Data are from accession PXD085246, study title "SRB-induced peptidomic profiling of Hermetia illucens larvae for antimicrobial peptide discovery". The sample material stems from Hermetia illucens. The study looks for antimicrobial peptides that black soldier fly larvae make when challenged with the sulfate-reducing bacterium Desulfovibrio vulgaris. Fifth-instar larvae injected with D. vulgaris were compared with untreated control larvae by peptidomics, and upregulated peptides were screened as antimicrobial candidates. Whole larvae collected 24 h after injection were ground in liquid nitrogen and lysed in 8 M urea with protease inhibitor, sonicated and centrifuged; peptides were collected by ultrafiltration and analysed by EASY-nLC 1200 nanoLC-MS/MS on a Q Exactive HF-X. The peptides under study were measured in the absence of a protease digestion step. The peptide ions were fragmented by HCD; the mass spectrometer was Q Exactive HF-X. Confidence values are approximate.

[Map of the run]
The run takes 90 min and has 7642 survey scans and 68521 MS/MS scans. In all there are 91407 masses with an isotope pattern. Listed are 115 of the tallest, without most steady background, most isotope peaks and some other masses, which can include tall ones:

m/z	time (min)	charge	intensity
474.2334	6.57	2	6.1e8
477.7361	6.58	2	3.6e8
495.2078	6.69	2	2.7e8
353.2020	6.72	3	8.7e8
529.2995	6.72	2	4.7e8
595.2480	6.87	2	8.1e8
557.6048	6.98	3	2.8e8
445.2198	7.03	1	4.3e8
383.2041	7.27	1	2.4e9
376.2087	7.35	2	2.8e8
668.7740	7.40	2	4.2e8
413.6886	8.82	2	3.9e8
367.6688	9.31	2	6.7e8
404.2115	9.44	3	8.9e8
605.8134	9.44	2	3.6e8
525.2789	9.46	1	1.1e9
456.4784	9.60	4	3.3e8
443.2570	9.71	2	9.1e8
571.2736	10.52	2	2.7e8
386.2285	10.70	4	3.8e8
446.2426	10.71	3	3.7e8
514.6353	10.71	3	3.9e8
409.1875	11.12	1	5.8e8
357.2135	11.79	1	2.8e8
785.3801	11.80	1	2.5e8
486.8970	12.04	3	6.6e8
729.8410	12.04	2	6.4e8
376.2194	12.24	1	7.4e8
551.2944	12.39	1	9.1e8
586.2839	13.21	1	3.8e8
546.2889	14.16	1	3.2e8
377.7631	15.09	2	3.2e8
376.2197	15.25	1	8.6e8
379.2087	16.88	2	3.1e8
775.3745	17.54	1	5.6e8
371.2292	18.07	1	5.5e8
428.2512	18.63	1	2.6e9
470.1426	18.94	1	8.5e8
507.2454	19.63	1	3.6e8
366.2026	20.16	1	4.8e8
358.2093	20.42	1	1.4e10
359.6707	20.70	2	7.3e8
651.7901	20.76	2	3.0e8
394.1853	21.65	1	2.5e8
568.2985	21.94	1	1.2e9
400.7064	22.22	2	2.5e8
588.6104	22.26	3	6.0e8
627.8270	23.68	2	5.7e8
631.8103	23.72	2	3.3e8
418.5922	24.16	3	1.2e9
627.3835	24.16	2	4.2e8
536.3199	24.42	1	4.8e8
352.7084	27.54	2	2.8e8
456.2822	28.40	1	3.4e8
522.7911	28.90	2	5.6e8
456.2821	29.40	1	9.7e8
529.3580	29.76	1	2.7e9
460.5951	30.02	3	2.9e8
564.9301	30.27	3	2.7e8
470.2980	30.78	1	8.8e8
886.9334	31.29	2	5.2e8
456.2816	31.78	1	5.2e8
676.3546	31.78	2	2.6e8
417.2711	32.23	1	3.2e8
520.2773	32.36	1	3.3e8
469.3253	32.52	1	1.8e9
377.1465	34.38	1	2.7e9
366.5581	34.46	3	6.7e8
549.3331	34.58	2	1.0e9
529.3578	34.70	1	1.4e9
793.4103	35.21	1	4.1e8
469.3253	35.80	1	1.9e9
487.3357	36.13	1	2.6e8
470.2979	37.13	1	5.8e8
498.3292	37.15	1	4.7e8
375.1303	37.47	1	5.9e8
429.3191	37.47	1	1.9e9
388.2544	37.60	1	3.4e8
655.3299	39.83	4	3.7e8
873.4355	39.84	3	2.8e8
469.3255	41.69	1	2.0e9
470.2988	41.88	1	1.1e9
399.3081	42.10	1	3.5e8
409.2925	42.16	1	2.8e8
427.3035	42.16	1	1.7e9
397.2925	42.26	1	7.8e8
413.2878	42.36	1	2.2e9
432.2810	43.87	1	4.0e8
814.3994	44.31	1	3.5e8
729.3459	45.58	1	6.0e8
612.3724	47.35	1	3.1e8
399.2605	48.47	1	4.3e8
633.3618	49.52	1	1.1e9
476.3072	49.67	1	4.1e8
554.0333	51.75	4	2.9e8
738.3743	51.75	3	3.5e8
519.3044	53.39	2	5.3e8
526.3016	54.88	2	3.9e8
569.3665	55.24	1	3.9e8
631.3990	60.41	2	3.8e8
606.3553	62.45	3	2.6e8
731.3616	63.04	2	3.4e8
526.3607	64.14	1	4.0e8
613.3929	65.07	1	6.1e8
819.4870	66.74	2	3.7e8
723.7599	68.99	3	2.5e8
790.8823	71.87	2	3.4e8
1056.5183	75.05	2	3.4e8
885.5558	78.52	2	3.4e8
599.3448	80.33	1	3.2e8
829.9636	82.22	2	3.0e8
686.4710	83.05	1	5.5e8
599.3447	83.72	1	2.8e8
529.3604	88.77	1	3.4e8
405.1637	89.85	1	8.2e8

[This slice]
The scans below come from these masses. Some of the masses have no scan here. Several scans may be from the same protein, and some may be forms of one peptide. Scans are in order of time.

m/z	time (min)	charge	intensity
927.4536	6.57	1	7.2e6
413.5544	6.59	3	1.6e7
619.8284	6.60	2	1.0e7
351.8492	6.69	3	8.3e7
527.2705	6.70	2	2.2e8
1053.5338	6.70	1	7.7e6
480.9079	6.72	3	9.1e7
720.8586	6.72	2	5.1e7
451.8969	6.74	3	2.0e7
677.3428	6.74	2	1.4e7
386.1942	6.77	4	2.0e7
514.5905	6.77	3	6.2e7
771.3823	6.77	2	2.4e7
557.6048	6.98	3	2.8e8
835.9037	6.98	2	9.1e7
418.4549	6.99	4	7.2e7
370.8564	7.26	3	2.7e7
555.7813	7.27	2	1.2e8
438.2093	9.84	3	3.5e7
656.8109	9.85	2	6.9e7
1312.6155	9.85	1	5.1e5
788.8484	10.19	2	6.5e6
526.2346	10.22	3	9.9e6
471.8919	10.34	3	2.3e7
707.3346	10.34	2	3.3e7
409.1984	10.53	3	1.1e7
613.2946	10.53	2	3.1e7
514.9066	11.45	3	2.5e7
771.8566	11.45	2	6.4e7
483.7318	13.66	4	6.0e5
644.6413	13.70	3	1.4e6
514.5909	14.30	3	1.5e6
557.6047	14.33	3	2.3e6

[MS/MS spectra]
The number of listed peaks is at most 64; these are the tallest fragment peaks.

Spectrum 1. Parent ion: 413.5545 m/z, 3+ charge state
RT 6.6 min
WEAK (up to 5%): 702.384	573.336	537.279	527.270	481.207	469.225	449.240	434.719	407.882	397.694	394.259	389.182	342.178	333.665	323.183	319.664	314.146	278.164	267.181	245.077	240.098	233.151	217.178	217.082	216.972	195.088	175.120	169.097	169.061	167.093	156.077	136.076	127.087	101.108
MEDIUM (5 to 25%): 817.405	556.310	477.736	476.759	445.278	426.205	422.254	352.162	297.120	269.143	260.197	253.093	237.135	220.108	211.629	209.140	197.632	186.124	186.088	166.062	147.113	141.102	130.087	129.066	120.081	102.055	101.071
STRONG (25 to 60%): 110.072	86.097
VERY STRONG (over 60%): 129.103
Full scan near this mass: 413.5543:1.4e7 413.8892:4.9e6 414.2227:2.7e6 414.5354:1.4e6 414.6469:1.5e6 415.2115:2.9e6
What each peak is:
* 147.113 = y1
* 260.197 = y2
* 445.278 = y4
* 573.336 = y5
* 702.384 = y6
* 817.405 = y7
* 477.736 = y8 2+
* 527.270 = y9 2+
* 186.124 = b2
* 422.254 = b4
* 211.629 = b4 2+
* 537.279 = b5
* 269.143 = b5 2+
* 333.665 = b6 2+
* 397.694 = b7 2+
* 426.205 = b8 2+
* 129.103 = y1-H2O
* 130.087 = y1-NH3
* 556.310 = y5-NH3
* 469.225 = y8-NH3 2+
* 169.097 = b2-NH3
* 267.181 = b3-H2O
* 389.182 = b7-NH3 2+
* 394.259 = a4
* 407.882 = p-NH3 3+
* 186.088 = internal QG
* 209.140 = internal VH-CO
* 217.082 = internal DE-CO
* 237.135 = internal VH
* 245.077 = internal DE
* 253.093 = internal HD
* 314.146 = internal QGQ
* 352.162 = internal VHD
* 481.207 = internal VHDE
* 86.097 = imm L/I
* 101.071 = imm Q
* 101.108 = imm K
* 102.055 = imm E
* 110.072 = imm H
Shortlist:
- GKVHDEQGQLK - very strong, 99%
Protein: Uncharacterized protein (HERILL_LOCUS6160, A0A7R8UMF6)

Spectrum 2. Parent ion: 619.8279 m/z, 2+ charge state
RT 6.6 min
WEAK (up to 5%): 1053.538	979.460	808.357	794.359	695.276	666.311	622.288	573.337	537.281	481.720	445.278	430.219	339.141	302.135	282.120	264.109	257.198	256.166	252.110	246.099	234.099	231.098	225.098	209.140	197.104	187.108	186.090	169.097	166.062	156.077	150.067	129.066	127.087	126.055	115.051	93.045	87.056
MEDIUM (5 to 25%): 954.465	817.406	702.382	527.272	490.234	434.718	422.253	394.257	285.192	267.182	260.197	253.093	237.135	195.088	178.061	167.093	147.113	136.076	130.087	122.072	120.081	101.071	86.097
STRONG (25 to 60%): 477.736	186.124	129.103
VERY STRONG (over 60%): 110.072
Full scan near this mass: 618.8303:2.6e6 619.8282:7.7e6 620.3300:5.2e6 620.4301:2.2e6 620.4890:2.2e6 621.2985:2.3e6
Same neutral mass as scan 1, in a different charge state and at about the same time. Shared peaks include scan 1's y1, y2, y4, y5, y6, y7, y8 2+ and y9 2+.
What each peak is:
* 147.113 = y1
* 260.197 = y2
* 445.278 = y4
* 573.337 = y5
* 702.382 = y6
* 817.406 = y7
* 954.465 = y8
* 477.736 = y8 2+
* 1053.538 = y9
* 527.272 = y9 2+
* 186.124 = b2
* 285.192 = b3
* 422.253 = b4
* 537.281 = b5
* 979.460 = b9
* 490.234 = b9 2+
* 129.103 = y1-H2O
* 130.087 = y1-NH3
* 169.097 = b2-NH3
* 267.182 = b3-H2O
* 481.720 = b9-NH3 2+
* 257.198 = a3
* 394.257 = a4
* 209.140 = internal VH-CO
* 225.098 = internal HD-CO
* 237.135 = internal VH
* 253.093 = internal HD
* 86.097 = imm L/I
* 101.071 = imm Q
* 110.072 = imm H
Shortlist:
- GKVHDEQGQLK - very strong, 99%
Protein: Uncharacterized protein (HERILL_LOCUS6160, A0A7R8UMF6)

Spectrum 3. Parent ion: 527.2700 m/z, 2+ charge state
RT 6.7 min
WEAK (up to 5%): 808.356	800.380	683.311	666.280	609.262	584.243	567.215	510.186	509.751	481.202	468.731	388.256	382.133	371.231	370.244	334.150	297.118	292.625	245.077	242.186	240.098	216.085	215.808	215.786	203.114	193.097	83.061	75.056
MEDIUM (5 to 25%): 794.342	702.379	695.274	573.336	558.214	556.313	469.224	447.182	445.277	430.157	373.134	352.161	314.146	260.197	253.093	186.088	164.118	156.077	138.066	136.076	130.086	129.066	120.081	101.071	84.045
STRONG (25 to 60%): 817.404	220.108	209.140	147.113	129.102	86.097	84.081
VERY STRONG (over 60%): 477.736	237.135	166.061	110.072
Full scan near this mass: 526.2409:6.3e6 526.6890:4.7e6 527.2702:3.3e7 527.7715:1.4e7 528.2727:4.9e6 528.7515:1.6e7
Compared with scan 2, this peptide measures about 185.12 Da lighter. The peaks in common include that scan's y1, y2, y4, y5, y6, y7 and y8 2+. Moved by the same mass: scan 2's b4 to 237.135 (b2 here), b5 to 352.161 (b3 here), b9 to 794.342 (b7 here).
What each peak is:
* 147.113 = y1
* 260.197 = y2
* 388.256 = y3
* 445.277 = y4
* 573.336 = y5
* 702.379 = y6
* 817.404 = y7
* 477.736 = y8 2+
* 237.135 = b2
* 352.161 = b3
* 481.202 = b4
* 609.262 = b5
* 666.280 = b6
* 794.342 = b7
* 129.102 = y1-H2O
* 130.086 = y1-NH3
* 242.186 = y2-H2O
* 370.244 = y3-H2O
* 371.231 = y3-NH3
* 556.313 = y5-NH3
* 800.380 = y7-NH3
* 468.731 = y8-H2O 2+
* 469.224 = y8-NH3 2+
* 334.150 = b3-H2O
* 209.140 = a2
* 186.088 = internal QG
* 245.077 = internal DE
* 253.093 = internal HD
* 314.146 = internal QGQ
* 373.134 = internal DEQ
* 382.133 = internal HDE
* 430.157 = internal DEQG
* 84.045 = imm E-H2O
* 84.081 = imm K-NH3
* 86.097 = imm L/I
* 101.071 = imm Q
* 110.072 = imm H
Shortlist:
- VHDEQGQLK - very strong, 99%
Protein: Uncharacterized protein (HERILL_LOCUS6160, A0A7R8UMF6)

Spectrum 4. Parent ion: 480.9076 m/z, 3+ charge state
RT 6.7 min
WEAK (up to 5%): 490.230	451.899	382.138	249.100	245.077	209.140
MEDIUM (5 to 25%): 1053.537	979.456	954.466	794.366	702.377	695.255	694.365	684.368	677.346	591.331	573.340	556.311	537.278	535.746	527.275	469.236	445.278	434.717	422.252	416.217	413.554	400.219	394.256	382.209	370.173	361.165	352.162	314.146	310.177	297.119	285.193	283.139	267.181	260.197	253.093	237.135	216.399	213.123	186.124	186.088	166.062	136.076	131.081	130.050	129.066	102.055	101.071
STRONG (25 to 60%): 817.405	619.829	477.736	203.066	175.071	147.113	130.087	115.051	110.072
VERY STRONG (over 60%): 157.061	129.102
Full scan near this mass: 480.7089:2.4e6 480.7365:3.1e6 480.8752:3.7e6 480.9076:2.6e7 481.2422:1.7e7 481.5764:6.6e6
Compared with scan 1, this peptide measures about 202.06 Da heavier. Shared peaks include that scan's y1, y2, y4, y5, y6, y7, y8 2+ and y9 2+. Moved by the same mass, divided by the ion's charge: scan 1's b5 2+ to 370.173 (b7 2+ here).
What each peak is:
* 147.113 = y1
* 260.197 = y2
* 445.278 = y4
* 573.340 = y5
* 702.377 = y6
* 817.405 = y7
* 954.466 = y8
* 477.736 = y8 2+
* 1053.537 = y9
* 527.275 = y9 2+
* 619.829 = y11 2+
* 413.554 = y11 3+
* 677.346 = y12 2+
* 451.899 = y12 3+
* 203.066 = b2
* 370.173 = b7 2+
* 129.102 = y1-H2O
* 130.087 = y1-NH3
* 556.311 = y5-NH3
* 684.368 = y6-H2O
* 469.236 = b5-H2O
* 361.165 = b7-H2O 2+
* 175.071 = a2
* 186.088 = internal QG
* 186.124 = internal GK
* 209.140 = internal VH-CO
* 237.135 = internal VH
* 245.077 = internal DE
* 253.093 = internal HD
* 285.193 = internal GKV
* 314.146 = internal QGQ
* 352.162 = internal VHD
* 382.138 = internal HDE
* 400.219 = internal DGKV
* 422.252 = internal GKVH
* 101.071 = imm Q
* 102.055 = imm E
* 110.072 = imm H
Shortlist:
- SDGKVHDEQGQLK - very strong, 99%
Protein: Uncharacterized protein (HERILL_LOCUS6160, A0A7R8UMF6)

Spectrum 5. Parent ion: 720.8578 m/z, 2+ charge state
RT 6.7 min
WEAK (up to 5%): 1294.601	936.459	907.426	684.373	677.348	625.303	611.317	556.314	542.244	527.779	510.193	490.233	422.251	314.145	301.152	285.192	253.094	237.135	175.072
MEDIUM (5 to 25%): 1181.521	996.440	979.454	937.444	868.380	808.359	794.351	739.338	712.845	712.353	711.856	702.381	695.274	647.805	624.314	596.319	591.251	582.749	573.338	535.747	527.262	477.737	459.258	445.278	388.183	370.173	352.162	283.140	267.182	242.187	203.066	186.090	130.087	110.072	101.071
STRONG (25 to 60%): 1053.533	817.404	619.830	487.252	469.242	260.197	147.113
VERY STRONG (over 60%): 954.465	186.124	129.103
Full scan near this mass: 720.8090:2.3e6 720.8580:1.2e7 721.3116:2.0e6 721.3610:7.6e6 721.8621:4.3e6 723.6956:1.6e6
The same neutral mass as scan 4, at another charge and at about the same time. Recurring here: that scan's y5, y6, y7, y8, y8 2+, y9, y11 2+ and y12 2+.
What each peak is:
* 147.113 = y1
* 260.197 = y2
* 445.278 = y4
* 573.338 = y5
* 702.381 = y6
* 817.404 = y7
* 954.465 = y8
* 477.737 = y8 2+
* 1053.533 = y9
* 619.830 = y11 2+
* 677.348 = y12 2+
* 203.066 = b2
* 388.183 = b4
* 487.252 = b5
* 624.314 = b6
* 739.338 = b7
* 370.173 = b7 2+
* 868.380 = b8
* 996.440 = b9
* 1181.521 = b11
* 1294.601 = b12
* 647.805 = b12 2+
* 129.103 = y1-H2O
* 130.087 = y1-NH3
* 242.187 = y2-H2O
* 556.314 = y5-NH3
* 684.373 = y6-H2O
* 936.459 = y8-H2O
* 937.444 = y8-NH3
* 611.317 = y11-NH3 2+
* 469.242 = b5-H2O
* 582.749 = b11-NH3 2+
* 175.072 = a2
* 459.258 = a5
* 596.319 = a6
* 711.856 = p-H2O 2+
* 186.090 = internal QG
* 186.124 = internal GK
* 237.135 = internal VH
* 253.094 = internal HD
* 285.192 = internal GKV
* 301.152 = internal DGK
* 314.145 = internal QGQ
* 352.162 = internal VHD
* 422.251 = internal GKVH
* 510.193 = internal HDEQ
* 101.071 = imm Q
* 110.072 = imm H
* 712.353 = p-H2O 2+ isotope
Shortlist:
- SDGKVHDEQGQLK - very strong, 99%
Protein: Uncharacterized protein (HERILL_LOCUS6160, A0A7R8UMF6)

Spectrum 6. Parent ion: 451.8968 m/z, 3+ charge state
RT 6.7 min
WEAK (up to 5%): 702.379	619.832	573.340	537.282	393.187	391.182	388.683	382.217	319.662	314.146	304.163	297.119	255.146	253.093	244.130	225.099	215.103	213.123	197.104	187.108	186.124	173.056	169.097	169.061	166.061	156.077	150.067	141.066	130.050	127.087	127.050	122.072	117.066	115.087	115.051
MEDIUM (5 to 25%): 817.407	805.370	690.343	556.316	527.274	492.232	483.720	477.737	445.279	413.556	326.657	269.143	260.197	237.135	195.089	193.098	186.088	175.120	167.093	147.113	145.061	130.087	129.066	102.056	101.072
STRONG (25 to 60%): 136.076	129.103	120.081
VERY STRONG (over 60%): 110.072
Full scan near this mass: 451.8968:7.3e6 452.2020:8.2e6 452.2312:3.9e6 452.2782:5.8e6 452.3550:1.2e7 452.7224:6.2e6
Relative to scan 4, the neutral mass is about 87.03 Da lighter. The peaks in common include that scan's y4, y5, y6, y7, y8 2+, y9 2+, y11 2+ and y11 3+. Moved by the same mass, divided by the ion's charge: scan 4's b7 2+ to 326.657 (b6 2+ here).
What each peak is:
* 147.113 = y1
* 260.197 = y2
* 445.279 = y4
* 573.340 = y5
* 702.379 = y6
* 817.407 = y7
* 477.737 = y8 2+
* 527.274 = y9 2+
* 619.832 = y11 2+
* 413.556 = y11 3+
* 173.056 = b2
* 537.282 = b5
* 269.143 = b5 2+
* 326.657 = b6 2+
* 391.182 = b7 2+
* 483.720 = b9 2+
* 129.103 = y1-H2O
* 130.087 = y1-NH3
* 556.316 = y5-NH3
* 145.061 = a2
* 186.088 = internal QG
* 186.124 = internal GK
* 225.099 = internal HD-CO
* 237.135 = internal VH
* 253.093 = internal HD
* 314.146 = internal QGQ
* 101.072 = imm Q
* 102.056 = imm E
* 110.072 = imm H
Shortlist:
- DGKVHDEQGQLK - very strong, 99%
Protein: Uncharacterized protein (HERILL_LOCUS6160, A0A7R8UMF6)

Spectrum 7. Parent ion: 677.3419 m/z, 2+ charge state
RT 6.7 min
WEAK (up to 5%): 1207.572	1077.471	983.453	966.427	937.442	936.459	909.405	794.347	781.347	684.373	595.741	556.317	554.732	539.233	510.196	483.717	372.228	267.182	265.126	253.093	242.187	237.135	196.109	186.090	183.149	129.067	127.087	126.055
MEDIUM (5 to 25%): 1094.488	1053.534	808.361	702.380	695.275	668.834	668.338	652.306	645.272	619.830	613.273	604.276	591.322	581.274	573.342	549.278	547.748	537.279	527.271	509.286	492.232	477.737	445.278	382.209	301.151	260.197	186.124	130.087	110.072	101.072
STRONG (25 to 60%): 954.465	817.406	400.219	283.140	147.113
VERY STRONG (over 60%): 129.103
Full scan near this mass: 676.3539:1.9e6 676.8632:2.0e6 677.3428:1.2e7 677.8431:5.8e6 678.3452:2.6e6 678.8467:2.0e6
The same neutral mass as scan 6, at another charge and at about the same time. The peaks in common include that scan's y2, y4, y5, y6, y7, y8 2+, y9 2+ and y11 2+.
What each peak is:
* 147.113 = y1
* 260.197 = y2
* 445.278 = y4
* 573.342 = y5
* 702.380 = y6
* 817.406 = y7
* 954.465 = y8
* 477.737 = y8 2+
* 1053.534 = y9
* 527.271 = y9 2+
* 591.322 = y10 2+
* 619.830 = y11 2+
* 301.151 = b3
* 400.219 = b4
* 537.279 = b5
* 652.306 = b6
* 781.347 = b7
* 909.405 = b8
* 966.427 = b9
* 483.717 = b9 2+
* 1094.488 = b10
* 547.748 = b10 2+
* 1207.572 = b11
* 129.103 = y1-H2O
* 130.087 = y1-NH3
* 242.187 = y2-H2O
* 684.373 = y6-H2O
* 936.459 = y8-H2O
* 937.442 = y8-NH3
* 283.140 = b3-H2O
* 382.209 = b4-H2O
* 1077.471 = b10-NH3
* 539.233 = b10-NH3 2+
* 372.228 = a4
* 509.286 = a5
* 668.338 = p-H2O 2+
* 668.834 = p-NH3 2+
* 186.124 = internal GK
* 237.135 = internal VH
* 253.093 = internal HD
* 510.196 = internal HDEQ
* 101.072 = imm Q
* 110.072 = imm H
Shortlist:
- DGKVHDEQGQLK - very strong, 99%
Protein: Uncharacterized protein (HERILL_LOCUS6160, A0A7R8UMF6)

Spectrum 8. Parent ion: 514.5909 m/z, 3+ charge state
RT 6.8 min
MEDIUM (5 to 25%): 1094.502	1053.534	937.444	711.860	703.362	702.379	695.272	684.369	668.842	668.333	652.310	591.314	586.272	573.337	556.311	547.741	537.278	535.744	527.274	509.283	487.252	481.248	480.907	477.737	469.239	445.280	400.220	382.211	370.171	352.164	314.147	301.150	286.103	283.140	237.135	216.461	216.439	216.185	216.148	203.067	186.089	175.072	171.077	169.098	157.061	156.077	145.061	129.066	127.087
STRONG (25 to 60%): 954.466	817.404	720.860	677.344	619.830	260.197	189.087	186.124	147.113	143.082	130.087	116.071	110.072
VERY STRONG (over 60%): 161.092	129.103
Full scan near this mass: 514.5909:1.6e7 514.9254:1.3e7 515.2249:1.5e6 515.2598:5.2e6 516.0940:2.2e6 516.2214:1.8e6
Against scan 5, this peptide measures about 101.05 Da heavier. The peaks in common include that scan's y5, y6, y7, y8, y8 2+, y9, y11 2+ and y12 2+.
What each peak is:
* 147.113 = y1
* 260.197 = y2
* 445.280 = y4
* 573.337 = y5
* 702.379 = y6
* 817.404 = y7
* 954.466 = y8
* 477.737 = y8 2+
* 1053.534 = y9
* 527.274 = y9 2+
* 591.314 = y10 2+
* 619.830 = y11 2+
* 677.344 = y12 2+
* 720.860 = y13 2+
* 480.907 = y13 3+
* 189.087 = b2
* 129.103 = y1-H2O
* 130.087 = y1-NH3
* 556.311 = y5-NH3
* 684.369 = y6-H2O
* 937.444 = y8-NH3
* 668.333 = y12-H2O 2+
* 711.860 = y13-H2O 2+
* 171.077 = b2-H2O
* 286.103 = b3-H2O
* 161.092 = a2
* 175.072 = internal SD-CO
* 186.089 = internal QG
* 186.124 = internal GK
* 203.067 = internal SD
* 237.135 = internal VH
* 301.150 = internal DGK
* 314.147 = internal QGQ
* 352.164 = internal VHD
* 400.220 = internal DGKV
* 110.072 = imm H
Shortlist:
- TSDGKVHDEQGQLK - very strong, 99%
Protein: Uncharacterized protein (HERILL_LOCUS6160, A0A7R8UMF6)

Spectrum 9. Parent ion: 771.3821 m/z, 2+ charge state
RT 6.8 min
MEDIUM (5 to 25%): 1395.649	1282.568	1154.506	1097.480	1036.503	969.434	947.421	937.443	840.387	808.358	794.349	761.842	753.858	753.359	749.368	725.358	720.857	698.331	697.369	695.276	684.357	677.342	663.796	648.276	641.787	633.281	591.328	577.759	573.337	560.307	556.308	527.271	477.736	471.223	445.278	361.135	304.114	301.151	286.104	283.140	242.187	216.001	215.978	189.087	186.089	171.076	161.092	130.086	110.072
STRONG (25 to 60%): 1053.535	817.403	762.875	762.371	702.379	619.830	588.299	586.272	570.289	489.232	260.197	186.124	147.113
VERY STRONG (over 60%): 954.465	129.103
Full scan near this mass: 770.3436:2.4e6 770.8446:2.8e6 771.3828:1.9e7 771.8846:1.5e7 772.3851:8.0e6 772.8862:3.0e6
Same neutral mass as scan 8, at another charge and at about the same time. The peaks in common include scan 8's y7, y8, y8 2+, y9, y9 2+, y11 2+, y12 2+ and y13 2+.
What each peak is:
* 147.113 = y1
* 260.197 = y2
* 445.278 = y4
* 573.337 = y5
* 702.379 = y6
* 817.403 = y7
* 954.465 = y8
* 477.736 = y8 2+
* 1053.535 = y9
* 527.271 = y9 2+
* 619.830 = y11 2+
* 677.342 = y12 2+
* 720.857 = y13 2+
* 189.087 = b2
* 304.114 = b3
* 361.135 = b4
* 489.232 = b5
* 588.299 = b6
* 725.358 = b7
* 840.387 = b8
* 969.434 = b9
* 1097.480 = b10
* 1154.506 = b11
* 577.759 = b11 2+
* 1282.568 = b12
* 641.787 = b12 2+
* 1395.649 = b13
* 698.331 = b13 2+
* 129.103 = y1-H2O
* 130.086 = y1-NH3
* 242.187 = y2-H2O
* 556.308 = y5-NH3
* 937.443 = y8-NH3
* 1036.503 = y9-NH3
* 171.076 = b2-H2O
* 286.104 = b3-H2O
* 471.223 = b5-H2O
* 570.289 = b6-H2O
* 633.281 = b12-NH3 2+
* 161.092 = a2
* 560.307 = a6
* 762.371 = p-H2O 2+
* 762.875 = p-NH3 2+
* 186.089 = internal QG
* 186.124 = internal GK
* 301.151 = internal DGK
* 110.072 = imm H
Shortlist:
- TSDGKVHDEQGQLK - very strong, 99%
Protein: Uncharacterized protein (HERILL_LOCUS6160, A0A7R8UMF6)

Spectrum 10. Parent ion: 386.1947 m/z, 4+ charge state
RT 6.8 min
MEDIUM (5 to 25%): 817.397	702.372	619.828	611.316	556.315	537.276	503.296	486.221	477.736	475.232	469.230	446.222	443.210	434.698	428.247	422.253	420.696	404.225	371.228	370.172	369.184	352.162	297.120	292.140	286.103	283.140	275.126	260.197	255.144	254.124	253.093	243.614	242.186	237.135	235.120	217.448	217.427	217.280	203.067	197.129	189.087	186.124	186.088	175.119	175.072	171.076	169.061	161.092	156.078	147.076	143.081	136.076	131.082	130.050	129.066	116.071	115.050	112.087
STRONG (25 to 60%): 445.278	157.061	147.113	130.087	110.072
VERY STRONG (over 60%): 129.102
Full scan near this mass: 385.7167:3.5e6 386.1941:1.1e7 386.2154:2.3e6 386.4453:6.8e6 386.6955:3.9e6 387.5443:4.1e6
The same neutral mass as scan 9, at another charge and at about the same time. Recurring here: scan 9's b2, y1, y2, y4, y6, y8 2+ and y11 2+.
What each peak is:
* 147.113 = y1
* 260.197 = y2
* 445.278 = y4
* 702.372 = y6
* 477.736 = y8 2+
* 619.828 = y11 2+
* 189.087 = b2
* 420.696 = b8 2+
* 129.102 = y1-H2O
* 130.087 = y1-NH3
* 242.186 = y2-H2O
* 371.228 = y3-NH3
* 428.247 = y4-NH3
* 556.315 = y5-NH3
* 611.316 = y11-NH3 2+
* 171.076 = b2-H2O
* 286.103 = b3-H2O
* 161.092 = a2
* 352.162 = internal VHD
* 422.253 = internal GKVH
* 110.072 = imm H
Shortlist:
- TSDGKVHDEQGQLK - very strong, 99%
Protein: Uncharacterized protein (HERILL_LOCUS6160, A0A7R8UMF6)

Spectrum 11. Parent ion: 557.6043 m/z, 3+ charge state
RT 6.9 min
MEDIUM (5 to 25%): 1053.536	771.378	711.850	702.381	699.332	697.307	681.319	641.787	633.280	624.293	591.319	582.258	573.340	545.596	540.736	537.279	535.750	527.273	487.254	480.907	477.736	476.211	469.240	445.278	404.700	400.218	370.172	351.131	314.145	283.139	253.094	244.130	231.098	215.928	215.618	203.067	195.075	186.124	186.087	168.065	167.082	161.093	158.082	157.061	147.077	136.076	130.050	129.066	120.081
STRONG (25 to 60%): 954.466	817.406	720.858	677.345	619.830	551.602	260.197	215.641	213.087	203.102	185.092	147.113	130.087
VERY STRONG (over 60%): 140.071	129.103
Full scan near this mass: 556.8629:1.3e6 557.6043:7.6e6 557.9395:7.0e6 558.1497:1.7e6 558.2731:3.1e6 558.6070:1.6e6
Relative to scan 8, the neutral mass is about 129.04 Da heavier. Shared peaks include scan 8's y8 2+, y9, y9 2+, y10 2+, y11 2+, y12 2+, y13 2+ and y13 3+.
What each peak is:
* 147.113 = y1
* 260.197 = y2
* 445.278 = y4
* 573.340 = y5
* 702.381 = y6
* 817.406 = y7
* 954.466 = y8
* 477.736 = y8 2+
* 1053.536 = y9
* 527.273 = y9 2+
* 591.319 = y10 2+
* 619.830 = y11 2+
* 677.345 = y12 2+
* 720.858 = y13 2+
* 480.907 = y13 3+
* 771.378 = y14 2+
* 231.098 = b2
* 129.103 = y1-H2O
* 130.087 = y1-NH3
* 711.850 = y13-H2O 2+
* 213.087 = b2-H2O
* 699.332 = b7-H2O
* 476.211 = b9-H2O 2+
* 540.736 = b10-H2O 2+
* 633.280 = b12-H2O 2+
* 697.307 = b13-H2O 2+
* 203.102 = a2
* 551.602 = p-H2O 3+
* 186.087 = internal QG
* 186.124 = internal GK
* 203.067 = internal SD
* 253.094 = internal HD
* 314.145 = internal QGQ
* 400.218 = internal DGKV
Shortlist:
- ETSDGKVHDEQGQLK - very strong, 99%
Protein: Uncharacterized protein (HERILL_LOCUS6160, A0A7R8UMF6)

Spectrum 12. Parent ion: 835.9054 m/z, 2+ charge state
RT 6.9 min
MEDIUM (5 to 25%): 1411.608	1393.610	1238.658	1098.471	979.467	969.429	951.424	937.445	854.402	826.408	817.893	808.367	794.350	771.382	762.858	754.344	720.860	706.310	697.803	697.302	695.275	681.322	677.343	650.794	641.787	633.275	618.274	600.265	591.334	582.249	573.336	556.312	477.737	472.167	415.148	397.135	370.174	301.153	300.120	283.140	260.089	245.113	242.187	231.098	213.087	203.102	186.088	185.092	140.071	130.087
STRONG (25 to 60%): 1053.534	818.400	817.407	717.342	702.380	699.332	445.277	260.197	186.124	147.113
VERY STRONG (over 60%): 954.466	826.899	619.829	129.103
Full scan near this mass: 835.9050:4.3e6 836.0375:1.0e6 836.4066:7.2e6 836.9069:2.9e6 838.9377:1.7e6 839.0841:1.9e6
The same neutral mass as scan 11, at another charge and at about the same time. Recurring here: scan 11's y7, y8, y8 2+, y9, y11 2+, y12 2+, y13 2+ and y14 2+.
What each peak is:
* 147.113 = y1
* 260.197 = y2
* 445.277 = y4
* 573.336 = y5
* 702.380 = y6
* 817.407 = y7
* 954.466 = y8
* 477.737 = y8 2+
* 1053.534 = y9
* 1238.658 = y11
* 619.829 = y11 2+
* 677.343 = y12 2+
* 720.860 = y13 2+
* 771.382 = y14 2+
* 231.098 = b2
* 618.274 = b6
* 717.342 = b7
* 854.402 = b8
* 969.429 = b9
* 1098.471 = b10
* 1411.608 = b13
* 706.310 = b13 2+
* 762.858 = b14 2+
* 129.103 = y1-H2O
* 130.087 = y1-NH3
* 242.187 = y2-H2O
* 556.312 = y5-NH3
* 937.445 = y8-NH3
* 213.087 = b2-H2O
* 300.120 = b3-H2O
* 415.148 = b4-H2O
* 472.167 = b5-H2O
* 600.265 = b6-H2O
* 699.332 = b7-H2O
* 951.424 = b9-H2O
* 633.275 = b12-H2O 2+
* 1393.610 = b13-H2O
* 697.302 = b13-H2O 2+
* 697.803 = b13-NH3 2+
* 754.344 = b14-NH3 2+
* 203.102 = a2
* 826.408 = a8
* 826.899 = p-H2O 2+
* 186.088 = internal QG
* 186.124 = internal GK
* 260.089 = internal SDG
* 301.153 = internal DGK
Shortlist:
- ETSDGKVHDEQGQLK - very strong, 99%
Protein: Uncharacterized protein (HERILL_LOCUS6160, A0A7R8UMF6)

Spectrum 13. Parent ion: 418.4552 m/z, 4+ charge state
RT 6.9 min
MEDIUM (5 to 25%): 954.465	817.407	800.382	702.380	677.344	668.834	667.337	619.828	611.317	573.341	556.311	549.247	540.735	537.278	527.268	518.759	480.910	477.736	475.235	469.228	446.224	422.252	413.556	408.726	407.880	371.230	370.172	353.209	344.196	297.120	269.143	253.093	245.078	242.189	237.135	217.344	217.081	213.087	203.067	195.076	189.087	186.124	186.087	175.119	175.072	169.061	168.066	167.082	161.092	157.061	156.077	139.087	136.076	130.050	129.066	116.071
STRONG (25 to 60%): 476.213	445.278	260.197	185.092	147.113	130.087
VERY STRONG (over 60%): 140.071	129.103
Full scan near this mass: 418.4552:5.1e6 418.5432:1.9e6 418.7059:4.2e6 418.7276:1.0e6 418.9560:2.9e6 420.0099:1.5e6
The same neutral mass as scan 11, in a different charge state and at about the same time. Recurring here: scan 11's y6, y7, y8, y8 2+, y9 2+, y11 2+, y12 2+ and y13 3+.
What each peak is:
* 147.113 = y1
* 260.197 = y2
* 445.278 = y4
* 573.341 = y5
* 702.380 = y6
* 817.407 = y7
* 954.465 = y8
* 477.736 = y8 2+
* 527.268 = y9 2+
* 619.828 = y11 2+
* 413.556 = y11 3+
* 677.344 = y12 2+
* 480.910 = y13 3+
* 129.103 = y1-H2O
* 130.087 = y1-NH3
* 242.189 = y2-H2O
* 371.230 = y3-NH3
* 556.311 = y5-NH3
* 800.382 = y7-NH3
* 469.228 = y8-NH3 2+
* 518.759 = y9-NH3 2+
* 611.317 = y11-NH3 2+
* 668.834 = y12-NH3 2+
* 213.087 = b2-H2O
* 476.213 = b9-H2O 2+
* 540.735 = b10-H2O 2+
* 422.252 = internal GKVH
Shortlist:
- ETSDGKVHDEQGQLK - very strong, 99%
Protein: Uncharacterized protein (HERILL_LOCUS6160, A0A7R8UMF6)

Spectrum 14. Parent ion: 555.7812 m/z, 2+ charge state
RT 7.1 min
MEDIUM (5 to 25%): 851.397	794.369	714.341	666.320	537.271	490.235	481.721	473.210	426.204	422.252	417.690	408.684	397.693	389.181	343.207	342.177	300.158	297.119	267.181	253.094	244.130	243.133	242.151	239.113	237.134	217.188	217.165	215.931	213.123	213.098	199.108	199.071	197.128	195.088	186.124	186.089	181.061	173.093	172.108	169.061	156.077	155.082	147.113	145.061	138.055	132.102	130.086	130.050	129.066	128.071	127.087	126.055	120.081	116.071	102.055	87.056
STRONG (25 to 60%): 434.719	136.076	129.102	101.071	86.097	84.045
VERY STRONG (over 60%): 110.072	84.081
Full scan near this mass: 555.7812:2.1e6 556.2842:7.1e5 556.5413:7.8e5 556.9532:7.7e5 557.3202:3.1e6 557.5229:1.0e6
Relative to scan 2, the neutral mass is about 128.09 Da lighter. Recurring here: that scan's b2, b4, b5 and b9 2+. Shifted by that mass: scan 2's y2 to 132.102 (y1 here).
What each peak is:
* 132.102 = y1
* 186.124 = b2
* 422.252 = b4
* 537.271 = b5
* 666.320 = b6
* 794.369 = b7
* 397.693 = b7 2+
* 851.397 = b8
* 426.204 = b8 2+
* 490.235 = b9 2+
* 242.151 = y2-H2O
* 243.133 = y2-NH3
* 300.158 = y3-NH3
* 267.181 = b3-H2O
* 389.181 = b7-NH3 2+
* 417.690 = b8-NH3 2+
* 481.721 = b9-NH3 2+
* 84.045 = imm E-H2O
* 84.081 = imm K-NH3
* 86.097 = imm L/I
* 101.071 = imm Q
* 102.055 = imm E
* 110.072 = imm H
Shortlist:
- GKVHDEQGQL - very strong, 99%
Protein: Uncharacterized protein (HERILL_LOCUS6160, A0A7R8UMF6)

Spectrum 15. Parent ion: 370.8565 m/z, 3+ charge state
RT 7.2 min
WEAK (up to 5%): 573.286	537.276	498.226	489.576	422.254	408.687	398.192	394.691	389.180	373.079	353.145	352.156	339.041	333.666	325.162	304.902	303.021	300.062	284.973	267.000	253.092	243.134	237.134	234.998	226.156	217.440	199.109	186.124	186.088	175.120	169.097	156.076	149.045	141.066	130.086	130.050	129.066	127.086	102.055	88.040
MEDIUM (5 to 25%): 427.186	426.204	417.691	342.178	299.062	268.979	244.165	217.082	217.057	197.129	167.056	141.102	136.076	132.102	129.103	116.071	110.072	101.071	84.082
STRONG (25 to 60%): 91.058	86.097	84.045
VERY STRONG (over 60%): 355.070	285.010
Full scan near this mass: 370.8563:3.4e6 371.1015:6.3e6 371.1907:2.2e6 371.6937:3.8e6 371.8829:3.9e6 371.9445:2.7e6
The same neutral mass as scan 14, in a different charge state and at about the same time. Shared peaks include scan 14's b2, b4, b5, b8 2+ and y1.
What each peak is:
* 132.102 = y1
* 186.124 = b2
* 422.254 = b4
* 537.276 = b5
* 333.666 = b6 2+
* 426.204 = b8 2+
* 243.134 = y2-NH3
* 169.097 = b2-NH3
* 389.180 = b7-NH3 2+
* 417.691 = b8-NH3 2+
* 84.045 = imm E-H2O
* 84.082 = imm K-NH3
* 86.097 = imm L/I
* 88.040 = imm D
* 101.071 = imm Q
* 102.055 = imm E
* 110.072 = imm H
Shortlist:
- GKVHDEQGQL - very strong, 99%
Protein: Uncharacterized protein (HERILL_LOCUS6160, A0A7R8UMF6)

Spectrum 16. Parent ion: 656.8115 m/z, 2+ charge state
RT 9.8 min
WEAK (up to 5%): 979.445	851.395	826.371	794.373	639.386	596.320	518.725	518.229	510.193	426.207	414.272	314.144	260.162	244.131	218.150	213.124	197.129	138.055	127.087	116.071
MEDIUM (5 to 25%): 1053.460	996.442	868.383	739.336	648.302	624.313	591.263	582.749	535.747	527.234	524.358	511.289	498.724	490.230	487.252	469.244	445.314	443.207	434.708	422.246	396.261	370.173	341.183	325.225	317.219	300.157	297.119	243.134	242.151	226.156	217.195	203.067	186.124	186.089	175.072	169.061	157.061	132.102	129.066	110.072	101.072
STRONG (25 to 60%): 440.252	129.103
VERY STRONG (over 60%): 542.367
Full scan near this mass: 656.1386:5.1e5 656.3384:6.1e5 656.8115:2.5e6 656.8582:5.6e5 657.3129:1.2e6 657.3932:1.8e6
Relative to scan 4, this peptide measures about 128.09 Da lighter. Recurring here: that scan's b2 and b7 2+. Moved by the same mass: scan 4's y2 to 132.102 (y1 here), y8 to 826.371 (y7 here).
What each peak is:
* 132.102 = y1
* 260.162 = y2
* 826.371 = y7
* 203.067 = b2
* 487.252 = b5
* 624.313 = b6
* 739.336 = b7
* 370.173 = b7 2+
* 868.383 = b8
* 996.442 = b9
* 498.724 = b9 2+
* 1053.460 = b10
* 527.234 = b10 2+
* 591.263 = b11 2+
* 242.151 = y2-H2O
* 243.134 = y2-NH3
* 300.157 = y3-NH3
* 469.244 = b5-H2O
* 518.229 = b10-H2O 2+
* 518.725 = b10-NH3 2+
* 582.749 = b11-NH3 2+
* 175.072 = a2
* 596.320 = a6
* 648.302 = p-NH3 2+
* 314.144 = internal QGQ
* 510.193 = internal HDEQ
* 101.072 = imm Q
* 110.072 = imm H
Shortlist:
- SDGKVHDEQGQL - very strong, 99%
Protein: Uncharacterized protein (HERILL_LOCUS6160, A0A7R8UMF6)

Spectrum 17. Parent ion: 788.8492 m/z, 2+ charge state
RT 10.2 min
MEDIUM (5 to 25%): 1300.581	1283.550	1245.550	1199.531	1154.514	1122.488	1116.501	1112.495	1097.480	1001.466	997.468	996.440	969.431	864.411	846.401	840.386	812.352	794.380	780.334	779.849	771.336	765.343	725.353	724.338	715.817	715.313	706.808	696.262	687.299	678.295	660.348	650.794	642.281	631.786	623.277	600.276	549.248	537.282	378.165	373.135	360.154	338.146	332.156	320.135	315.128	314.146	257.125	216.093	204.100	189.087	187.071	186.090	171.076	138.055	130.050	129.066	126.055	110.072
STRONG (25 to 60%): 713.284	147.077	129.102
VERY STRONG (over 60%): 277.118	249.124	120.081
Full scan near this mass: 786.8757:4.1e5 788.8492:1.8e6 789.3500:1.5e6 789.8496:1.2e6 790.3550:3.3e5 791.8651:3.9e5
What each peak is:
* 147.077 = y1
* 204.100 = y2
* 332.156 = y3
* 713.284 = y6
* 812.352 = y7
* 997.468 = y9
* 1112.495 = y10
* 1199.531 = y11
* 600.276 = y11 2+
* 1300.581 = y12
* 650.794 = y12 2+
* 715.313 = y13 2+
* 277.118 = b2
* 378.165 = b3
* 765.343 = b7
* 864.411 = b8
* 1001.466 = b9
* 1116.501 = b10
* 1245.550 = b11
* 623.277 = b11 2+
* 687.299 = b12 2+
* 715.817 = b13 2+
* 129.066 = y1-H2O
* 130.050 = y1-NH3
* 187.071 = y2-NH3
* 314.146 = y3-H2O
* 315.128 = y3-NH3
* 696.262 = y6-NH3
* 1283.550 = y12-NH3
* 642.281 = y12-NH3 2+
* 360.154 = b3-H2O
* 846.401 = b8-H2O
* 678.295 = b12-H2O 2+
* 706.808 = b13-H2O 2+
* 249.124 = a2
* 779.849 = p-H2O 2+
* 780.334 = p-NH3 2+
* 171.076 = internal TS-H2O
* 189.087 = internal TS
* 373.135 = internal DEQ
* 110.072 = imm H
* 120.081 = imm F
Shortlist:
- FETSDGKVHDEQGQ - very strong, 99%
Protein: Uncharacterized protein (HERILL_LOCUS6160, A0A7R8UMF6)

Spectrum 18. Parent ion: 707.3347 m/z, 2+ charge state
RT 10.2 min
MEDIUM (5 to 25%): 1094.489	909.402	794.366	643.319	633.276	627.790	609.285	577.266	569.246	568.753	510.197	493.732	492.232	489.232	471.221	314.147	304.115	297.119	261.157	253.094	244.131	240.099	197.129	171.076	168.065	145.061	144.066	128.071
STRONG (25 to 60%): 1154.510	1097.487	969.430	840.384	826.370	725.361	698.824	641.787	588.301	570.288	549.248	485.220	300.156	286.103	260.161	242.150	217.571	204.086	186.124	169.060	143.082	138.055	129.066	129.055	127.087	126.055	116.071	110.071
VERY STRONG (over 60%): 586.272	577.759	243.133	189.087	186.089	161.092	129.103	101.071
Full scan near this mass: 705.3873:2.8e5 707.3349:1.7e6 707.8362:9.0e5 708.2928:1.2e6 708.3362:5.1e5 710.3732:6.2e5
Relative to scan 16, the neutral mass is about 101.05 Da heavier. Shared peaks include that scan's y2 and y7. Shifted by that mass: that scan's b2 to 304.115 (b3 here), b5 to 588.301 (b6 here), b6 to 725.361 (b7 here), b7 to 840.384 (b8 here), b8 to 969.430 (b9 here).
What each peak is:
* 260.161 = y2
* 826.370 = y7
* 189.087 = b2
* 304.115 = b3
* 489.232 = b5
* 588.301 = b6
* 725.361 = b7
* 840.384 = b8
* 969.430 = b9
* 485.220 = b9 2+
* 1097.487 = b10
* 549.248 = b10 2+
* 1154.510 = b11
* 577.759 = b11 2+
* 641.787 = b12 2+
* 242.150 = y2-H2O
* 243.133 = y2-NH3
* 300.156 = y3-NH3
* 171.076 = b2-H2O
* 286.103 = b3-H2O
* 471.221 = b5-H2O
* 570.288 = b6-H2O
* 568.753 = b11-H2O 2+
* 569.246 = b11-NH3 2+
* 633.276 = b12-NH3 2+
* 161.092 = a2
* 698.824 = p-NH3 2+
* 186.089 = internal QG
* 186.124 = internal GK
* 253.094 = internal HD
* 314.147 = internal QGQ
* 510.197 = internal HDEQ
* 101.071 = imm Q
* 110.071 = imm H
Shortlist:
- TSDGKVHDEQGQL - very strong, 99%
Protein: Uncharacterized protein (HERILL_LOCUS6160, A0A7R8UMF6)

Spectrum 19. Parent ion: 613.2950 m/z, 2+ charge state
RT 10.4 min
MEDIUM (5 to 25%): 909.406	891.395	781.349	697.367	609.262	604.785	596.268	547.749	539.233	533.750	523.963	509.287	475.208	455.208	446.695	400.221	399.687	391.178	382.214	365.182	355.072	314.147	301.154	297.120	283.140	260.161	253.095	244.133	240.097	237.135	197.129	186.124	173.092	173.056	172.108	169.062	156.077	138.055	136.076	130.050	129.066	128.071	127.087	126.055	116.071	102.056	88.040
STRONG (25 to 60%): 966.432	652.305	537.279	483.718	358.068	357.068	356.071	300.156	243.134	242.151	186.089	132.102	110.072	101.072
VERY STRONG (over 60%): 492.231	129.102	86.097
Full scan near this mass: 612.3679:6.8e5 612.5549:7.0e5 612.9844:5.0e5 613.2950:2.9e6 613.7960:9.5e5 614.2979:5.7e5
Relative to scan 16, this peptide measures about 87.03 Da lighter. The peaks in common include that scan's y1 and y2. Moved by the same mass: scan 16's b5 to 400.221 (b4 here), b6 to 537.279 (b5 here), b7 to 652.305 (b6 here), b8 to 781.349 (b7 here), b9 to 909.406 (b8 here).
What each peak is:
* 132.102 = y1
* 260.161 = y2
* 173.056 = b2
* 301.154 = b3
* 400.221 = b4
* 537.279 = b5
* 652.305 = b6
* 781.349 = b7
* 391.178 = b7 2+
* 909.406 = b8
* 455.208 = b8 2+
* 966.432 = b9
* 483.718 = b9 2+
* 547.749 = b10 2+
* 242.151 = y2-H2O
* 243.134 = y2-NH3
* 300.156 = y3-NH3
* 283.140 = b3-H2O
* 891.395 = b8-H2O
* 446.695 = b8-NH3 2+
* 475.208 = b9-NH3 2+
* 539.233 = b10-NH3 2+
* 88.040 = a1
* 509.287 = a5
* 604.785 = p-NH3 2+
* 186.089 = internal QG
* 186.124 = internal GK
* 237.135 = internal VH
* 253.095 = internal HD
* 314.147 = internal QGQ
* 86.097 = imm L/I
* 101.072 = imm Q
* 102.056 = imm E
* 110.072 = imm H
Shortlist:
- DGKVHDEQGQL - very strong, 99%
Protein: Uncharacterized protein (HERILL_LOCUS6160, A0A7R8UMF6)

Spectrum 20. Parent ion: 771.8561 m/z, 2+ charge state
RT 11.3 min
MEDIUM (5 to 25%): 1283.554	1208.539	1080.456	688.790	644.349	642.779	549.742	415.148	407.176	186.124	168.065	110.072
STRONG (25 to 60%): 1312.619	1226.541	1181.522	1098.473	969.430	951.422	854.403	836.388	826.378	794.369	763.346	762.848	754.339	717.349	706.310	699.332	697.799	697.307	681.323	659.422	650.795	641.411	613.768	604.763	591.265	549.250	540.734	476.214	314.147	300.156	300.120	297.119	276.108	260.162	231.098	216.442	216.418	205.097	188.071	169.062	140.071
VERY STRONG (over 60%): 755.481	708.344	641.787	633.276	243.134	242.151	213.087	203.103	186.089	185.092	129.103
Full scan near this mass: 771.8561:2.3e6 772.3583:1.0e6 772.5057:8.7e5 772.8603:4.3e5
Against scan 12, this peptide measures about 128.10 Da lighter. Shared peaks include that scan's b2, b7, b8, b9, b10 and b13 2+. Shifted by that mass: scan 12's y8 to 826.378 (y7 here).
What each peak is:
* 260.162 = y2
* 826.378 = y7
* 1312.619 = y12
* 231.098 = b2
* 717.349 = b7
* 854.403 = b8
* 969.430 = b9
* 1098.473 = b10
* 549.742 = b10 2+
* 1226.541 = b11
* 613.768 = b11 2+
* 1283.554 = b12
* 706.310 = b13 2+
* 242.151 = y2-H2O
* 243.134 = y2-NH3
* 300.156 = y3-NH3
* 213.087 = b2-H2O
* 300.120 = b3-H2O
* 415.148 = b4-H2O
* 699.332 = b7-H2O
* 836.388 = b8-H2O
* 951.422 = b9-H2O
* 476.214 = b9-H2O 2+
* 1080.456 = b10-H2O
* 540.734 = b10-H2O 2+
* 604.763 = b11-H2O 2+
* 633.276 = b12-H2O 2+
* 697.307 = b13-H2O 2+
* 697.799 = b13-NH3 2+
* 203.103 = a2
* 762.848 = p-H2O 2+
* 763.346 = p-NH3 2+
* 186.089 = internal QG
* 186.124 = internal GK
* 314.147 = internal QGQ
* 110.072 = imm H
Shortlist:
- ETSDGKVHDEQGQL - very strong, 99%
Protein: Uncharacterized protein (HERILL_LOCUS6160, A0A7R8UMF6)

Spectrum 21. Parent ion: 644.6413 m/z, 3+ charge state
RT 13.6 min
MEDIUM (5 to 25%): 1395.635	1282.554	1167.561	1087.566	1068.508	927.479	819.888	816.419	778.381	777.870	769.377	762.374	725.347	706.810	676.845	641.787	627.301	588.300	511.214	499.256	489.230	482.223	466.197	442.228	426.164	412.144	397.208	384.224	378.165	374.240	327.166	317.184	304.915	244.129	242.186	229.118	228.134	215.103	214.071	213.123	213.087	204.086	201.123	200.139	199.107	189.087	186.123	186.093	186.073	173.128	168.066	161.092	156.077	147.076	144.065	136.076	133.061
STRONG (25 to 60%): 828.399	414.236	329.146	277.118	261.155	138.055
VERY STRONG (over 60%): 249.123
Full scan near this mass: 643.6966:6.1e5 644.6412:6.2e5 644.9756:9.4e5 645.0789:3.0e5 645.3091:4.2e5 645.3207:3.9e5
Relative to scan 17, this peptide measures about 355.22 Da heavier. Shared peaks include scan 17's b2 and b3. Shifted by that mass, divided by the ion's charge: scan 17's y6 to 1068.508 (y9 here), y7 to 1167.561 (y10 here), y11 2+ to 777.870 (y14 2+ here), y12 2+ to 828.399 (y15 2+ here).
What each peak is:
* 133.061 = y1
* 261.155 = y2
* 374.240 = y3
* 816.419 = y7
* 1068.508 = y9
* 1167.561 = y10
* 676.845 = y12 2+
* 777.870 = y14 2+
* 828.399 = y15 2+
* 277.118 = b2
* 378.165 = b3
* 244.129 = y2-NH3
* 725.347 = y13-H2O 2+
* 819.888 = y15-NH3 2+
* 706.810 = b13-H2O 2+
* 249.123 = a2
Shortlist:
- FETSDGKVHDEQGQLKN - very strong, 99%
Protein: Uncharacterized protein (HERILL_LOCUS6160, A0A7R8UMF6)

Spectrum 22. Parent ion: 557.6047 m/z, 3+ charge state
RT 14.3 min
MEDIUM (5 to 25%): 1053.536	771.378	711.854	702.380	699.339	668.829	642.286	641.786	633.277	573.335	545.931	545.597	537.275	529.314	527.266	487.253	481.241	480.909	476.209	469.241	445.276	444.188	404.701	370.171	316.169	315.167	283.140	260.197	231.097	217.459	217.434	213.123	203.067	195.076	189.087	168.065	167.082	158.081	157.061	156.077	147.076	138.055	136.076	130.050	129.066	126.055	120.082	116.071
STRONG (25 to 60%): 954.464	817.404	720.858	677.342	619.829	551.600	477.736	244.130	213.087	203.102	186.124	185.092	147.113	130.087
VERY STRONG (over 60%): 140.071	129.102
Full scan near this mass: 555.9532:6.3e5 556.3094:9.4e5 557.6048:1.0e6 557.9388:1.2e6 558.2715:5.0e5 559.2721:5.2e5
The same neutral mass as scan 13, in a different charge state, but 7 min later. Recurring here: scan 13's y6, y7, y8, y8 2+, y9 2+, y11 2+, y12 2+ and y13 3+.
What each peak is:
* 147.113 = y1
* 260.197 = y2
* 445.276 = y4
* 573.335 = y5
* 702.380 = y6
* 817.404 = y7
* 954.464 = y8
* 477.736 = y8 2+
* 1053.536 = y9
* 527.266 = y9 2+
* 619.829 = y11 2+
* 677.342 = y12 2+
* 720.858 = y13 2+
* 480.909 = y13 3+
* 771.378 = y14 2+
* 231.097 = b2
* 642.286 = b12 2+
* 129.102 = y1-H2O
* 130.087 = y1-NH3
* 668.829 = y12-NH3 2+
* 711.854 = y13-H2O 2+
* 213.087 = b2-H2O
* 699.339 = b7-H2O
* 476.209 = b9-H2O 2+
* 633.277 = b12-H2O 2+
* 203.102 = a2
* 551.600 = p-H2O 3+
* 186.124 = internal GK
* 189.087 = internal TS
* 203.067 = internal SD
* 481.241 = y13 3+ isotope
Shortlist:
- ETSDGKVHDEQGQLK - very strong, 99%
Protein: Uncharacterized protein (HERILL_LOCUS6160, A0A7R8UMF6)

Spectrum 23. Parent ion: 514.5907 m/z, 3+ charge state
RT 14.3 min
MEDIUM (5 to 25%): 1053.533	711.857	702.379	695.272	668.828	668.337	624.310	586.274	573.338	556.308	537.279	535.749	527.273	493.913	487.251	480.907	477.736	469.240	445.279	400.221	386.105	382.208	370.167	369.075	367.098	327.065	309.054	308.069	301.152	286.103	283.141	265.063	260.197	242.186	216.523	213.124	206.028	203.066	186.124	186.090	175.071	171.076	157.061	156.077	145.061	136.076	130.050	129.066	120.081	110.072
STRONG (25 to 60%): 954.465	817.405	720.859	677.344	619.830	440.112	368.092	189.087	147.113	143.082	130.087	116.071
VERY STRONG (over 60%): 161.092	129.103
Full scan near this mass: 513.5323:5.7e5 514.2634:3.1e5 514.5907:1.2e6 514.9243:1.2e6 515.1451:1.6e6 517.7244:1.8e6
Same neutral mass as scan 10, at another charge, but 8 min later. Recurring here: scan 10's b2, y1, y2, y4, y6, y8 2+ and y11 2+.
What each peak is:
* 147.113 = y1
* 260.197 = y2
* 445.279 = y4
* 573.338 = y5
* 702.379 = y6
* 817.405 = y7
* 954.465 = y8
* 477.736 = y8 2+
* 1053.533 = y9
* 527.273 = y9 2+
* 619.830 = y11 2+
* 677.344 = y12 2+
* 720.859 = y13 2+
* 480.907 = y13 3+
* 189.087 = b2
* 129.103 = y1-H2O
* 130.087 = y1-NH3
* 242.186 = y2-H2O
* 556.308 = y5-NH3
* 668.337 = y12-H2O 2+
* 668.828 = y12-NH3 2+
* 711.857 = y13-H2O 2+
* 171.076 = b2-H2O
* 286.103 = b3-H2O
* 161.092 = a2
* 175.071 = internal SD-CO
* 186.124 = internal GK
* 203.066 = internal SD
* 301.152 = internal DGK
* 400.221 = internal DGKV
* 110.072 = imm H
Shortlist:
- TSDGKVHDEQGQLK - very strong, 99%
Protein: Uncharacterized protein (HERILL_LOCUS6160, A0A7R8UMF6)

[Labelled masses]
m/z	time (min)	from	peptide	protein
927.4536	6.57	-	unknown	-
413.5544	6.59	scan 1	GKVHDEQGQLK	Uncharacterized protein (A0A7R8UMF6)
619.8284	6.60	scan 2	GKVHDEQGQLK	Uncharacterized protein (A0A7R8UMF6)
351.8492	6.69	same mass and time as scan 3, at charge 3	VHDEQGQLK	Uncharacterized protein (A0A7R8UMF6)
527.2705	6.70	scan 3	VHDEQGQLK	Uncharacterized protein (A0A7R8UMF6)
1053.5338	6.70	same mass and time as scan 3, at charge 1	VHDEQGQLK	Uncharacterized protein (A0A7R8UMF6)
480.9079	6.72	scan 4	SDGKVHDEQGQLK	Uncharacterized protein (A0A7R8UMF6)
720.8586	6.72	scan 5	SDGKVHDEQGQLK	Uncharacterized protein (A0A7R8UMF6)
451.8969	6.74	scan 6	DGKVHDEQGQLK	Uncharacterized protein (A0A7R8UMF6)
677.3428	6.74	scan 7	DGKVHDEQGQLK	Uncharacterized protein (A0A7R8UMF6)
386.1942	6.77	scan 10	TSDGKVHDEQGQLK	Uncharacterized protein (A0A7R8UMF6)
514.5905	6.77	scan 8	TSDGKVHDEQGQLK	Uncharacterized protein (A0A7R8UMF6)
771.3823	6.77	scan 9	TSDGKVHDEQGQLK	Uncharacterized protein (A0A7R8UMF6)
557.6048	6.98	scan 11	ETSDGKVHDEQGQLK	Uncharacterized protein (A0A7R8UMF6)
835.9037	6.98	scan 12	ETSDGKVHDEQGQLK	Uncharacterized protein (A0A7R8UMF6)
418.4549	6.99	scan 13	ETSDGKVHDEQGQLK	Uncharacterized protein (A0A7R8UMF6)
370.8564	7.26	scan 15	GKVHDEQGQL	Uncharacterized protein (A0A7R8UMF6)
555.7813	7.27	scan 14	GKVHDEQGQL	Uncharacterized protein (A0A7R8UMF6)
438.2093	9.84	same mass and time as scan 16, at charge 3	SDGKVHDEQGQL	Uncharacterized protein (A0A7R8UMF6)
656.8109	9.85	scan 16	SDGKVHDEQGQL	Uncharacterized protein (A0A7R8UMF6)
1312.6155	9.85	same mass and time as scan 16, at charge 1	SDGKVHDEQGQL	Uncharacterized protein (A0A7R8UMF6)
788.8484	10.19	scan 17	FETSDGKVHDEQGQ	Uncharacterized protein (A0A7R8UMF6)
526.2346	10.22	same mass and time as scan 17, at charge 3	FETSDGKVHDEQGQ	Uncharacterized protein (A0A7R8UMF6)
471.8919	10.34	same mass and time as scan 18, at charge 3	TSDGKVHDEQGQL	Uncharacterized protein (A0A7R8UMF6)
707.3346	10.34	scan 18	TSDGKVHDEQGQL	Uncharacterized protein (A0A7R8UMF6)
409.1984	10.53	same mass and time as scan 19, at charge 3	DGKVHDEQGQL	Uncharacterized protein (A0A7R8UMF6)
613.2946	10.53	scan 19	DGKVHDEQGQL	Uncharacterized protein (A0A7R8UMF6)
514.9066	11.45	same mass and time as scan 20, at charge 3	ETSDGKVHDEQGQL	Uncharacterized protein (A0A7R8UMF6)
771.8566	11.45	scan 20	ETSDGKVHDEQGQL	Uncharacterized protein (A0A7R8UMF6)
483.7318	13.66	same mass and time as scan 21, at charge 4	FETSDGKVHDEQGQLKN	Uncharacterized protein (A0A7R8UMF6)
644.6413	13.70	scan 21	FETSDGKVHDEQGQLKN	Uncharacterized protein (A0A7R8UMF6)
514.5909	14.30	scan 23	TSDGKVHDEQGQLK	Uncharacterized protein (A0A7R8UMF6)
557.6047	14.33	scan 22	ETSDGKVHDEQGQLK	Uncharacterized protein (A0A7R8UMF6)

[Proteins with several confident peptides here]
- Scans 1, 2, 3, 4, 5, 6, 7, 8, 9, 10, 11, 12, 13, 14, 15, 16, 17, 18, 19, 20, 21, 22 and 23: 13 peptides of Uncharacterized protein (HERILL_LOCUS6160, A0A7R8UMF6). These scans cover residues 44-60 of its 104 residues.